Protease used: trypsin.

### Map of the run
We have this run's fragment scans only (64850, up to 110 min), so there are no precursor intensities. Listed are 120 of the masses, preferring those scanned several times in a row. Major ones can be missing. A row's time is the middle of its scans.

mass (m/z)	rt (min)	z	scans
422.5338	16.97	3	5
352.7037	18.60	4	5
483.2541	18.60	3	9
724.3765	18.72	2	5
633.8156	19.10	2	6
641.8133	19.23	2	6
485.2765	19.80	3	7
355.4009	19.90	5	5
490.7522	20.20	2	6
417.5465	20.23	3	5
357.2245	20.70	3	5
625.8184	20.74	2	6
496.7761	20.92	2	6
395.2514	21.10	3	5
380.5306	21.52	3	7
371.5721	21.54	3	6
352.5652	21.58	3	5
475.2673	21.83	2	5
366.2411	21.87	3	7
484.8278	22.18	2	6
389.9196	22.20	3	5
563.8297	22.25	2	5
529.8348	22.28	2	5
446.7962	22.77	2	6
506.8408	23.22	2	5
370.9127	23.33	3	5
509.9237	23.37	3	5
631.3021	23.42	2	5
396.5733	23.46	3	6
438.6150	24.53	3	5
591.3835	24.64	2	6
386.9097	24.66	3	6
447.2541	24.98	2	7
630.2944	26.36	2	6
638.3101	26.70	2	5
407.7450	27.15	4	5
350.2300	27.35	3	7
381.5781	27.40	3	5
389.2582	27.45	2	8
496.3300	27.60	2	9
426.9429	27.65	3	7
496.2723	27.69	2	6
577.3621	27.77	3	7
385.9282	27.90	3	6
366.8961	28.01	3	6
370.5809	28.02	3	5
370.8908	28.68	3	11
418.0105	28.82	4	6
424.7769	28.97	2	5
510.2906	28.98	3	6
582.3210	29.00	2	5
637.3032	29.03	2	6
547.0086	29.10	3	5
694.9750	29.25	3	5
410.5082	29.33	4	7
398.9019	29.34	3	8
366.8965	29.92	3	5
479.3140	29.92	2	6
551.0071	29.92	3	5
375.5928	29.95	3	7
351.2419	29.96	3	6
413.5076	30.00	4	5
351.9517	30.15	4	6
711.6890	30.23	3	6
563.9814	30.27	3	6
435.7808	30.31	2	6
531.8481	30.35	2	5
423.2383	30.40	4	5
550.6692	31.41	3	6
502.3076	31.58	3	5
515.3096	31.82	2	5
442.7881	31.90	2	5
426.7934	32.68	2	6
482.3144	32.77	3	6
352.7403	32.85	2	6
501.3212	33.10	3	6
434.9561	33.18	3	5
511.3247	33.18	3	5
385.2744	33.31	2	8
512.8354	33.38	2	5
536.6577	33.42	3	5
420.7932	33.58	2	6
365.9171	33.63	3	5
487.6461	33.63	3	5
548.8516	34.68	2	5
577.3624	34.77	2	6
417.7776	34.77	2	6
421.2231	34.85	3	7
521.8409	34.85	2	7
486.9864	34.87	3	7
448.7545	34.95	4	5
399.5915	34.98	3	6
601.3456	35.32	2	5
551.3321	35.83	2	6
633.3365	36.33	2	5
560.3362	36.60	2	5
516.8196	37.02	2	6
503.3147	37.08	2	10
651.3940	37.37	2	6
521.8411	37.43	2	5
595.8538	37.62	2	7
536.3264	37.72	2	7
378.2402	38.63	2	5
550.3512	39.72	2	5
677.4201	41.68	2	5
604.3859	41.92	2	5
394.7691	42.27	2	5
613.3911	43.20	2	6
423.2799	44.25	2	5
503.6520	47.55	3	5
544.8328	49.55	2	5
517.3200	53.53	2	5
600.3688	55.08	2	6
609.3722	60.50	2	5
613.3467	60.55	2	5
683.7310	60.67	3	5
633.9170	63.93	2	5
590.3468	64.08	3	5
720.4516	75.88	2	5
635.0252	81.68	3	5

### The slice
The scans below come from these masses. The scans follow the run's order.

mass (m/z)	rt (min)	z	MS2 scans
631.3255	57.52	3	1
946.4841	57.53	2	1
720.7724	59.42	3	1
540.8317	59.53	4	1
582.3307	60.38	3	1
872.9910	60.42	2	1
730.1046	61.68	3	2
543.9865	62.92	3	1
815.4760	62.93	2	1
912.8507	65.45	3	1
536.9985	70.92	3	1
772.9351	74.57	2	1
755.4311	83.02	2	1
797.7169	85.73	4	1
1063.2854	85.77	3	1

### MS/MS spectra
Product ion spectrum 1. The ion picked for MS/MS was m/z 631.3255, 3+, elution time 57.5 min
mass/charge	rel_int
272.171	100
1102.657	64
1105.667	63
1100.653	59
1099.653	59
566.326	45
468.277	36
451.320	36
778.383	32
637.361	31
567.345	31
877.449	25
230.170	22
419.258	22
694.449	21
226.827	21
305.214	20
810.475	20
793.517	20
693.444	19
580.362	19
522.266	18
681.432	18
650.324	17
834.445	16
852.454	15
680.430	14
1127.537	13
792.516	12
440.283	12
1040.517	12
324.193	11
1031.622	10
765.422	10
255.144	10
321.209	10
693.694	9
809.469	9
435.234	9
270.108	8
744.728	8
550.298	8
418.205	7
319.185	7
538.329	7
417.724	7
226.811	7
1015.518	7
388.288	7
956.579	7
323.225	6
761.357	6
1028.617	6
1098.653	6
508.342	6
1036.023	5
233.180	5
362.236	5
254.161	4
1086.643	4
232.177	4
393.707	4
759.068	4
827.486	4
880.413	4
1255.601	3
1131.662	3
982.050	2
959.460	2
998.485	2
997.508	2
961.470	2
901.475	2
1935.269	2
Peptide: [TMTpro]-NFAQSYVQQSPYR (70%) / [TMTpro]-NFAQSYVQQSYPR (25%)
Matched peaks (top candidate): intact tag 305.214; y3-NH3 418.205; b1 419.258; y3 435.234; y4 522.266; a2 538.329; b2 566.326; b3 637.361; y5 650.324; y6-NH3 761.357; b4 765.422; y6 778.383; b5-H2O 834.445; b5 852.454; y7 877.449; b6-H2O 997.508; b6-NH3 998.485; b6 1015.518; y8 1040.517; y9 1127.537; y10 1255.601

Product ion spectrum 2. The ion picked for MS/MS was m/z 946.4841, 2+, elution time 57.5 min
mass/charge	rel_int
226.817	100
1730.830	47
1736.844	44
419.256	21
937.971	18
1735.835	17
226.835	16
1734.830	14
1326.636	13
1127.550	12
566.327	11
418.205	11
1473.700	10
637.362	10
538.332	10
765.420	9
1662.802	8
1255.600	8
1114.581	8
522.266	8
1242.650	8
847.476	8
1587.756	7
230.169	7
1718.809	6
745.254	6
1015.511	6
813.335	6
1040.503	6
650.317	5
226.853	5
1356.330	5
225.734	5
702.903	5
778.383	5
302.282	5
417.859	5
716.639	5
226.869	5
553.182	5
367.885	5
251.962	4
Peptide: [TMTpro]-NFAQSYVQQSPYR (99%)
Matched peaks: y3-NH3 418.205; b1 419.256; y4 522.266; a2 538.332; b2 566.327; b3 637.362; y5 650.317; b4 765.420; y6 778.383; precursor-NH3²⁺ 937.971; b6 1015.511; y8 1040.503; b7 1114.581; y9 1127.550; b8 1242.650; y10 1255.600; y11 1326.636; y12 1473.700

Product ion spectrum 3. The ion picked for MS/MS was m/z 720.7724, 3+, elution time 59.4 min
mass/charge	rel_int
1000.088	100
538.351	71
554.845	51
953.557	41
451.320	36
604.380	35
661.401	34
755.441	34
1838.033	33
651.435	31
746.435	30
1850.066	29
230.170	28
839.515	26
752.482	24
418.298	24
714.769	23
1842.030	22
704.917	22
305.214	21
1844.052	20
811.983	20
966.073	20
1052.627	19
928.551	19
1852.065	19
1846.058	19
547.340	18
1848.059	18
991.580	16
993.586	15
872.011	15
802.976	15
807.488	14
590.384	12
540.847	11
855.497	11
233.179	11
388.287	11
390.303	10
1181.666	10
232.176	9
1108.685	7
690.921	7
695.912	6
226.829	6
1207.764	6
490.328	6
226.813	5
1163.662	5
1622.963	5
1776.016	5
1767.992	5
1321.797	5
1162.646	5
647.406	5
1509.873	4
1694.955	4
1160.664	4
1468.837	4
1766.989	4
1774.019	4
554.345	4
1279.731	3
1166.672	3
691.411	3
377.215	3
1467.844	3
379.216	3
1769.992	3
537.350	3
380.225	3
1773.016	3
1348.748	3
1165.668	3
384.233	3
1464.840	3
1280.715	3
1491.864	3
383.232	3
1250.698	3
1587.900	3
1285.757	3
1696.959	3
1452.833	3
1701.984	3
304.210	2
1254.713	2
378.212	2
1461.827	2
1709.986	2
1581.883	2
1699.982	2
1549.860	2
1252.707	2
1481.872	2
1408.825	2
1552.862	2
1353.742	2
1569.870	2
Peptide: [TMTpro]-LEK[TMTpro]EVNSTISK[TMTpro] (99%)
Matched peaks: intact tag 305.214; a1 390.303; b1 418.298; y1 451.320; b3²⁺ 490.328; y2 538.351; b2 547.340; b4²⁺ 554.845; b5²⁺ 604.380; y3 651.435; b6²⁺ 661.401; b7-H2O²⁺ 695.912; b7²⁺ 704.917; precursor-H2O³⁺ 714.769; b8-H2O²⁺ 746.435; y4 752.482; b8²⁺ 755.441; b9-H2O²⁺ 802.976; y9²⁺ 807.488; b9²⁺ 811.983; y5 839.515; b10²⁺ 855.497; y10²⁺ 872.011; y6 953.557; y7 1052.627; b4 1108.685; y8-H2O 1163.662; y8 1181.666; b6 1321.797; b7 1408.825; a8 1481.872; b8-H2O 1491.864; b8 1509.873; b9 1622.963; b10 1709.986

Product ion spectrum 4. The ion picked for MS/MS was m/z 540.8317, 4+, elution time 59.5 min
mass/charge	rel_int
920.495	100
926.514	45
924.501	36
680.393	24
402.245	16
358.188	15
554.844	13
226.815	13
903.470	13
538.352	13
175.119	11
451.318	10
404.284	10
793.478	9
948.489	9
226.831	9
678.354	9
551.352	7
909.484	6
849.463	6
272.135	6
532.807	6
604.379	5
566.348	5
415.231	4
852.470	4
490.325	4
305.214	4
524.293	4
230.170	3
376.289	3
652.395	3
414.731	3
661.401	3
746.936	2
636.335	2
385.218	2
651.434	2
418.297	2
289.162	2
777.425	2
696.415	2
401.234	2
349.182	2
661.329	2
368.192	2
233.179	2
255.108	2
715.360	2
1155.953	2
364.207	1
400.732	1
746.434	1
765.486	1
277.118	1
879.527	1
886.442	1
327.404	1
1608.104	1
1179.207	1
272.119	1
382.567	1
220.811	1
The same neutral mass as scan 3, in a different charge state and at about the same time. The peaks in common include that scan's b1, b3²⁺, b4²⁺, b5²⁺, b6²⁺, y1, y2 and y3.
Peptide: [TMTpro]-LEK[TMTpro]EVNSTISK[TMTpro] (90%)
Matched peaks: intact tag 305.214; b1 418.297; y1 451.318; b3²⁺ 490.325; y2 538.352; b4²⁺ 554.844; b5²⁺ 604.379; y3 651.434; b6-H2O²⁺ 652.395; b6²⁺ 661.401; b8-H2O²⁺ 746.434; b8-H2O²⁺ M+1 746.936

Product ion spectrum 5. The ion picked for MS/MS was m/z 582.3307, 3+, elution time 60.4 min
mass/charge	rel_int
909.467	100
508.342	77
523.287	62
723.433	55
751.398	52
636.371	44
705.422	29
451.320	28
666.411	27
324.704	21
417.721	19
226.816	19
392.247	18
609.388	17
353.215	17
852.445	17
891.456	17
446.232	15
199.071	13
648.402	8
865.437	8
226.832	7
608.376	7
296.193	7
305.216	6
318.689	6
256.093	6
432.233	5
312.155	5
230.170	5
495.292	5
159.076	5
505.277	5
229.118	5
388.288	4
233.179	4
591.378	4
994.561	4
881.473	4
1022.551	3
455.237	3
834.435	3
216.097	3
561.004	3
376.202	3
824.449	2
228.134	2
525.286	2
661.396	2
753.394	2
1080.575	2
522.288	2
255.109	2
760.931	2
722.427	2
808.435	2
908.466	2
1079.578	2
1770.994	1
Peptide: [TMTpro]-SMIDTGIGGTGK[TMTpro] (99%)
Matched peaks: int TG 159.076; int GGT 216.097; int GIG 228.134; int ID 229.118; y3-H2O²⁺ 296.193; intact tag 305.216; y4-H2O²⁺ 324.704; y5-H2O²⁺ 353.215; b1 392.247; y1 451.320; a2 495.292; b2-H2O 505.277; y2 508.342; b2 523.287; y3-H2O 591.378; a3 608.376; y3 609.388; b3 636.371; y4-H2O 648.402; y4 666.411; y5-H2O 705.422; y5 723.433; b4 751.398; a5 824.449; b5-H2O 834.435; b5 852.445; a6 881.473; b6-H2O 891.456; b6 909.467; a7 994.561; b7 1022.551; b8 1079.578; b8 M+1 1080.575

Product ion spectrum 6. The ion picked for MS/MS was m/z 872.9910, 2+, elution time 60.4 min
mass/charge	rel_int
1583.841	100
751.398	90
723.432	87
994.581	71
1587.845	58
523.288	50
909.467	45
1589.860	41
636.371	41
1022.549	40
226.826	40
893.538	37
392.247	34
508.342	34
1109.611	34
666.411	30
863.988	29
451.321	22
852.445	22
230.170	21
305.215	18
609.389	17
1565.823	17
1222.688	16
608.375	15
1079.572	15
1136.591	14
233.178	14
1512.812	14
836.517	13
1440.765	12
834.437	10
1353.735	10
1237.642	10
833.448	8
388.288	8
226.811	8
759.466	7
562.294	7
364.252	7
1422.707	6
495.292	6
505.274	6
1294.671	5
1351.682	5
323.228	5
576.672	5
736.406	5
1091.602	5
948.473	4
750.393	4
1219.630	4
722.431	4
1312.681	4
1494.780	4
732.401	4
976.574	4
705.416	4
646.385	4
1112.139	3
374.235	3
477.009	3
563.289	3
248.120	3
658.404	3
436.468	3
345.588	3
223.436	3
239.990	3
Same neutral mass as scan 5, at another charge and at about the same time. The peaks in common include scan 5's b6, b7, b8, y1, y2, y3, y4 and y5.
Peptide: [TMTpro]-SMIDTGIGGTGK[TMTpro] (99%)
Matched peaks: intact tag 305.215; a1 364.252; b1 392.247; y1 451.321; a2 495.292; b2-H2O 505.274; y2 508.342; b2 523.288; a3 608.375; y3 609.389; b3 636.371; y4 666.411; y5-H2O 705.416; y5 723.432; b4 751.398; b5-H2O 834.437; y6 836.517; b5 852.445; precursor-H2O²⁺ 863.988; y7 893.538; b6 909.467; y8-H2O 976.574; y8 994.581; b7 1022.549; b8 1079.572; y9-H2O 1091.602; y9 1109.611; b9 1136.591; b10-H2O 1219.630; y10 1222.688; b10 1237.642; b11 1294.671; y11 1353.735

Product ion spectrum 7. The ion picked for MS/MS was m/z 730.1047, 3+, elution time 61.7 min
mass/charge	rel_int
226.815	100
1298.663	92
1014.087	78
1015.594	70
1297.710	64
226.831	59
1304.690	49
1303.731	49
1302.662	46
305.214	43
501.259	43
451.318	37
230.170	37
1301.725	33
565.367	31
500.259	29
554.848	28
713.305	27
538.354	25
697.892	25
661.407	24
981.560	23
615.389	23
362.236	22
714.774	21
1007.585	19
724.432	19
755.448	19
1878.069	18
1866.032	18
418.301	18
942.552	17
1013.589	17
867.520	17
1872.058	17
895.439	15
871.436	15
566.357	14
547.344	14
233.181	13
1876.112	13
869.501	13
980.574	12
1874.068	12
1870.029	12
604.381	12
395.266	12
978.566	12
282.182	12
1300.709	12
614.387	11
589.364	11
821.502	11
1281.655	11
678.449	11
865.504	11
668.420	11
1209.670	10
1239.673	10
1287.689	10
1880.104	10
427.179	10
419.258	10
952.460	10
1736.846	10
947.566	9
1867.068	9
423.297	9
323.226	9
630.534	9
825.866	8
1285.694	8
Relative to scan 4, the neutral mass is about 27.99 Da heavier. Shared peaks include scan 4's b1, b4²⁺, b5²⁺, b6²⁺ and y1. Shifted by that mass: that scan's y2 to 566.357.
Peptide: [TMTpro]-LEK[TMTpro]EVNSTIS[Formyl]K[TMTpro] (60%) / [TMTpro]-LEK[TMTpro]EVNS[Formyl]TISK[TMTpro] (15%) / [TMTpro]-LEK[TMTpro]EVNST[Formyl]ISK[TMTpro] (10%)
Matched peaks (top candidate): intact tag 305.214; b1 418.301; y1 451.318; b2 547.344; b4²⁺ 554.848; y2 566.357; b5²⁺ 604.381; b6²⁺ 661.407; precursor-NH3³⁺ 724.432; b8²⁺ 755.448; y9²⁺ 821.502; y5 867.520; b10²⁺ 869.501; y6 981.560; y8 1209.670

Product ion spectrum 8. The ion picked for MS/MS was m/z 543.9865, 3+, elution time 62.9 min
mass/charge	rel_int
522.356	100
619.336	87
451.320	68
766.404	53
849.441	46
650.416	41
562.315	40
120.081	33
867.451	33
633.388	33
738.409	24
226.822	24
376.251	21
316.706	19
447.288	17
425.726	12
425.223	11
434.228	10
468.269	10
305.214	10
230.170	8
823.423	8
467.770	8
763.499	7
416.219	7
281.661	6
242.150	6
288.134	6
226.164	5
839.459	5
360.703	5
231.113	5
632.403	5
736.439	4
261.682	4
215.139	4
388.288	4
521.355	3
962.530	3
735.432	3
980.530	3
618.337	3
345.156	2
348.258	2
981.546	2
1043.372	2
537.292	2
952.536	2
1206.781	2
Peptide: [TMTpro]-AADGFTLQAK[TMTpro] (99%)
Matched peaks: imm(F) 120.081; int TL 215.139; y1²⁺ 226.164; int LQ 242.150; y2²⁺ 261.682; intact tag 305.214; a1 348.258; b1 376.251; b2 447.288; y1 451.320; y2 522.356; b3 562.315; b4 619.336; y3-H2O 632.403; y3-NH3 633.388; y3 650.416; a5 738.409; y4 763.499; b5 766.404; a6 839.459; b6-H2O 849.441; b6 867.451; a7 952.536; b7-H2O 962.530; b7 980.530

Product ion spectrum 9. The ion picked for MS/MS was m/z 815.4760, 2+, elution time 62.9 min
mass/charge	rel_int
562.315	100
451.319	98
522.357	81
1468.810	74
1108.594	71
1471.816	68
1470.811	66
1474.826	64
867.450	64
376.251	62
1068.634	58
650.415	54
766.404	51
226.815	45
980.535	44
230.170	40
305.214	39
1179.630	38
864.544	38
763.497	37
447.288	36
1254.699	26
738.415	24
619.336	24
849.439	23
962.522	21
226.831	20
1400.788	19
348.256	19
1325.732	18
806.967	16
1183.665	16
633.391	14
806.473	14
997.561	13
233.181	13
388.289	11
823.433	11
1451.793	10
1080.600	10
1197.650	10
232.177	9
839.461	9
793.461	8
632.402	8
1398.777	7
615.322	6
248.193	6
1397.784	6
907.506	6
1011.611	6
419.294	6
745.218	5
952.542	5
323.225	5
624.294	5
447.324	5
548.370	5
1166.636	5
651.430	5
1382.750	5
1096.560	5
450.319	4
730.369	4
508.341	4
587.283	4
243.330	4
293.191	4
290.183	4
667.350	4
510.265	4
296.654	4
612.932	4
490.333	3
The same neutral mass as scan 8, at another charge and at about the same time. Recurring here: that scan's b4, b5, b6, b7, y1, y2, y3 and y4.
Peptide: [TMTpro]-AADGFTLQAK[TMTpro] (99%)
Matched peaks: intact tag 305.214; a1 348.256; b1 376.251; a2 419.294; b2 447.288; y1 451.319; y2 522.357; b3 562.315; b4 619.336; y3-H2O 632.402; y3-NH3 633.391; y3 650.415; a5 738.415; y4 763.497; b5 766.404; precursor-H2O²⁺ 806.473; precursor-NH3²⁺ 806.967; a6 839.461; b6-H2O 849.439; y5 864.544; b6 867.450; a7 952.542; b7-H2O 962.522; b7 980.535; y6 1011.611; y7 1068.634; a8 1080.600; b8 1108.594; y8-NH3 1166.636; b9 1179.630; y8 1183.665; y9 1254.699

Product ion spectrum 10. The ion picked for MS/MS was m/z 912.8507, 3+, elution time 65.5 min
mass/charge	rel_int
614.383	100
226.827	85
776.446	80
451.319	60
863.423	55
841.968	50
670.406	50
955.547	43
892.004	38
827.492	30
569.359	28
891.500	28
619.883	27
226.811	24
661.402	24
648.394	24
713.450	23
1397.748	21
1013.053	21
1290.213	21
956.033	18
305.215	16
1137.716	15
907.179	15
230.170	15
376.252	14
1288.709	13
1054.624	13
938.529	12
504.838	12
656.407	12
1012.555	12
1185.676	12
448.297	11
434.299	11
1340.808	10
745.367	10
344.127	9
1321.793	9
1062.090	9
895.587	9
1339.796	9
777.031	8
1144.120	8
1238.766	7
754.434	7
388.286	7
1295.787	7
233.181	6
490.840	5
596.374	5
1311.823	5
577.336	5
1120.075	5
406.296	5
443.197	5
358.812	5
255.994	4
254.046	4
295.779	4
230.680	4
Peptide: [TMTpro]-ASK[TMTpro]IETTPDMVQNVYK[TMTpro] (99%)
Matched peaks: intact tag 305.215; int PDM 344.127; b1 376.252; y1-NH3 434.299; int PDMV 443.197; b3²⁺ 448.297; y1 451.319; b4²⁺ 504.838; b5²⁺ 569.359; y2-H2O 596.374; y2 614.383; b6²⁺ 619.883; b7-H2O²⁺ 661.402; b7²⁺ 670.406; y3 713.450; b9²⁺ 776.446; y4 827.492; b10²⁺ 841.968; b11²⁺ 891.500; b11²⁺ M+1 892.004; b3 895.587; precursor-NH3³⁺ 907.179; y5-NH3 938.529; y5 955.547; b13²⁺ 1012.555; b13²⁺ M+1 1013.053; y6 1054.624; b14²⁺ 1062.090; b5 1137.716; y7 1185.676; b6 1238.766; b7-H2O 1321.793; b7 1339.796; b7 M+1 1340.808; y9 1397.748

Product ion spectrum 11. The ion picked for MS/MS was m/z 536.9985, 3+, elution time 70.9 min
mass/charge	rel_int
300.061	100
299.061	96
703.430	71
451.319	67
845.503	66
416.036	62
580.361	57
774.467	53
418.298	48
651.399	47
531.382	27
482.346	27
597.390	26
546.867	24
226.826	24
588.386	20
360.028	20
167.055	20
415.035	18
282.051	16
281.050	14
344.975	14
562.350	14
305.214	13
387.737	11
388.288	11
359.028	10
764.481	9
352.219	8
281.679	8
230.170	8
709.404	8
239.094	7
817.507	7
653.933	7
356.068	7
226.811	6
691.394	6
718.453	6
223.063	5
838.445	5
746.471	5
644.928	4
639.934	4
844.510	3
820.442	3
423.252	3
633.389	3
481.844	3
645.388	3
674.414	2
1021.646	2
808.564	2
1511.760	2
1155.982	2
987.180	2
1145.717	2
Peptide: [TMTpro]-LIGDAALAEK[TMTpro] (99%)
Matched peaks: y2-H2O²⁺ 281.679; intact tag 305.214; b1 418.298; y1 451.319; b2 531.382; y2-H2O 562.350; y2 580.361; y3-H2O 633.389; y3 651.399; b4 703.430; y4-H2O 746.471; y4 764.481; b5 774.467; y5-H2O 817.507; b6 845.503

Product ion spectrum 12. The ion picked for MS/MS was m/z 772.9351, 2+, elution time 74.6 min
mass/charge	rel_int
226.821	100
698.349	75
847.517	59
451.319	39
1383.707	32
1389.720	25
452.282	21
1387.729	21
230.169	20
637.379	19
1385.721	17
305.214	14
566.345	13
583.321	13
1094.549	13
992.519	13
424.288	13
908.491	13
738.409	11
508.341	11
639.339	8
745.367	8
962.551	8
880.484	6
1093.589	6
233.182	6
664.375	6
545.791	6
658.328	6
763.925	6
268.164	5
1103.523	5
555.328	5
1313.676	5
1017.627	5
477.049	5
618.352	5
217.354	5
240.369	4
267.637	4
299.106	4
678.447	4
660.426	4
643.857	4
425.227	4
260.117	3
Peptide: [TMTpro]-FMDPIADK[TMTpro] (99%)
Matched peaks: intact tag 305.214; a1 424.288; y1 451.319; b1 452.282; a2 555.328; y2 566.345; b2 583.321; y3 637.379; b3 698.349; precursor-H2O²⁺ 763.925; y5 847.517; b5 908.491; y6 962.551; y7 1093.589; b7 1094.549

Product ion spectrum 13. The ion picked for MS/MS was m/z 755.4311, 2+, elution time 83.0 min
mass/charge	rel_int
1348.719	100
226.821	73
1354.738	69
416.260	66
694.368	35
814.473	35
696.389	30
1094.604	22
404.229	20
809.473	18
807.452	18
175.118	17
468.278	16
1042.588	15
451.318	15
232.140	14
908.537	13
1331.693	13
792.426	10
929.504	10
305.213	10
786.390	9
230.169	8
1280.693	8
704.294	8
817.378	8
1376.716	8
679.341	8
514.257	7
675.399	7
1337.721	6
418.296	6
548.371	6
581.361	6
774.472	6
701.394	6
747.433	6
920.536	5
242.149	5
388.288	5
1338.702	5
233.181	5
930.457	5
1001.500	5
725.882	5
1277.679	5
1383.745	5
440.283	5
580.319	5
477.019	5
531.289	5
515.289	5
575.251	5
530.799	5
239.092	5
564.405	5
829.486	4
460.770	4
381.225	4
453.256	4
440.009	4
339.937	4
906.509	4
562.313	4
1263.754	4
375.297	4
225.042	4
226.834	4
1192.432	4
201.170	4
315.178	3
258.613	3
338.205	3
Peptide: [TMTpro]-YIDIVADLQR (99%)
Matched peaks: y1 175.118; intact tag 305.213; y3 416.260; a1 440.283; b1 468.278; y4-NH3 514.257; y4 531.289; b2 581.361; b3 696.389; y6 701.394; b4 809.473; y7 814.473; b5 908.537; y8 929.504; y9 1042.588; b7 1094.604

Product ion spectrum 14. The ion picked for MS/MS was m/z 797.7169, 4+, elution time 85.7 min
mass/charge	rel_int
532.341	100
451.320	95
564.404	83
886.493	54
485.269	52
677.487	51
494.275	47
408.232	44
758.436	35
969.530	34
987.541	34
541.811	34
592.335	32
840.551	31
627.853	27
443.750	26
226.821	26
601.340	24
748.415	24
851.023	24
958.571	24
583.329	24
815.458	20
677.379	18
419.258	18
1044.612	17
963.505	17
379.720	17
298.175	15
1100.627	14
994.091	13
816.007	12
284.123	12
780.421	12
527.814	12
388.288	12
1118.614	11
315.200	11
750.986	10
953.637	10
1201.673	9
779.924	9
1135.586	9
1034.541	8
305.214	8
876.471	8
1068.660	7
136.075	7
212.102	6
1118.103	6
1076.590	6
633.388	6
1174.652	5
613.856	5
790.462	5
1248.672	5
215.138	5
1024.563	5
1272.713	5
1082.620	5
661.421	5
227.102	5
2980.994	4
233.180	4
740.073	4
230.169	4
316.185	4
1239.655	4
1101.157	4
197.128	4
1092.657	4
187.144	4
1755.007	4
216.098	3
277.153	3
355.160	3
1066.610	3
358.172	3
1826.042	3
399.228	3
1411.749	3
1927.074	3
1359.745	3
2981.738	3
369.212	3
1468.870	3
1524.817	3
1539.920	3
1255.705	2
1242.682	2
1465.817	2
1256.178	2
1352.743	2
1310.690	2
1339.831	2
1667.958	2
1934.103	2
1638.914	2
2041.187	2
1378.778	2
Peptide: [TMTpro]-NLPEGATLTASQAEK[TMTpro]DLYLLK[TMTpro] (99%)
Matched peaks: imm(Y) 136.075; int TL-CO 187.144; int TL-H2O 197.128; int TL 215.138; int SQ 216.098; int PE 227.102; int LY 277.153; int PEG 284.123; int TLT-H2O 298.175; intact tag 305.214; int TLT 316.185; int PEGA 355.160; int ASQA 358.172; b1 419.258; y1 451.320; b2 532.341; y2 564.404; int AEK[TMTpro] 633.388; int K[TMTpro]DL 661.421; int EK[TMTpro]D 677.379; y3 677.487; int AEK[TMTpro]D 748.415; y7²⁺ 750.986; b4 758.436; int EK[TMTpro]DL 790.462; b5 815.458; y4 840.551; y9²⁺ 851.023; b6 886.493; y5 953.637; y11²⁺ 958.571; b7-H2O 969.530; b7 987.541; y12²⁺ 994.091; y13²⁺ 1044.612; y6 1068.660; b8-H2O 1082.620; b8 1100.627; y14²⁺ 1101.157; b16²⁺ 1118.103; b16²⁺ M+1 1118.614; b17²⁺ 1174.652; b9 1201.673; b18²⁺ 1256.178; b10 1272.713; b11 1359.745

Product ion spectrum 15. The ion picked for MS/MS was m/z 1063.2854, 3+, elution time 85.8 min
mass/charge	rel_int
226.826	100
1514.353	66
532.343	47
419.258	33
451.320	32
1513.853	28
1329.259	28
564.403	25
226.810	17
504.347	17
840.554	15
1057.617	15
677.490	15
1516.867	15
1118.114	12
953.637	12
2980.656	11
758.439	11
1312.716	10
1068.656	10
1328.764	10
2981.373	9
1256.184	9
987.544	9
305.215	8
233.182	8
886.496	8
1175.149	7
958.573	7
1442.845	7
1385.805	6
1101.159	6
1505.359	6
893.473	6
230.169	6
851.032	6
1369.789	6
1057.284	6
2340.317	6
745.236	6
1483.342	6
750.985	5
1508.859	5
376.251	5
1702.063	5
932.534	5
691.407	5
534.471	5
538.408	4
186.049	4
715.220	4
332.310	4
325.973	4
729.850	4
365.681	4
Same neutral mass as scan 14, at another charge and at about the same time. Recurring here: that scan's y3, y4, y5, y6, y7²⁺, y9²⁺, y11²⁺ and y14²⁺.
Peptide: [TMTpro]-NLPEGATLTASQAEK[TMTpro]DLYLLK[TMTpro] (99%)
Matched peaks: intact tag 305.215; b1 419.258; y1 451.320; a2 504.347; b2 532.343; y2 564.403; y3 677.490; y7²⁺ 750.985; b4 758.439; y4 840.554; y9²⁺ 851.032; b6 886.496; y5 953.637; y11²⁺ 958.573; b7 987.544; precursor-H2O³⁺ 1057.284; precursor-NH3³⁺ 1057.617; y6 1068.656; y14²⁺ 1101.159; b16²⁺ 1118.114; b18²⁺ 1256.184; b19²⁺ 1312.716; y19²⁺ 1328.764; y19²⁺ M+1 1329.259

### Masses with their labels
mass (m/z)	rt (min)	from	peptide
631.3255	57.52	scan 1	[TMTpro]-NFAQSYVQQSPYR (uncertain)
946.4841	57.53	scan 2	[TMTpro]-NFAQSYVQQSPYR
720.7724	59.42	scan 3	[TMTpro]-LEK[TMTpro]EVNSTISK[TMTpro]
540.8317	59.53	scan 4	[TMTpro]-LEK[TMTpro]EVNSTISK[TMTpro]
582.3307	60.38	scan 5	[TMTpro]-SMIDTGIGGTGK[TMTpro]
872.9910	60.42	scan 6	[TMTpro]-SMIDTGIGGTGK[TMTpro]
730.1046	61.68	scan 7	[TMTpro]-LEK[TMTpro]EVNSTIS[Formyl]K[TMTpro] (site uncertain)
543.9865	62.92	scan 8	[TMTpro]-AADGFTLQAK[TMTpro]
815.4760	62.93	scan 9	[TMTpro]-AADGFTLQAK[TMTpro]
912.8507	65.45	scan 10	[TMTpro]-ASK[TMTpro]IETTPDMVQNVYK[TMTpro]
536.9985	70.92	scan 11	[TMTpro]-LIGDAALAEK[TMTpro]
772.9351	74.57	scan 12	[TMTpro]-FMDPIADK[TMTpro]
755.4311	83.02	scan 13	[TMTpro]-YIDIVADLQR
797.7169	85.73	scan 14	[TMTpro]-NLPEGATLTASQAEK[TMTpro]DLYLLK[TMTpro]
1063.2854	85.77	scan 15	[TMTpro]-NLPEGATLTASQAEK[TMTpro]DLYLLK[TMTpro]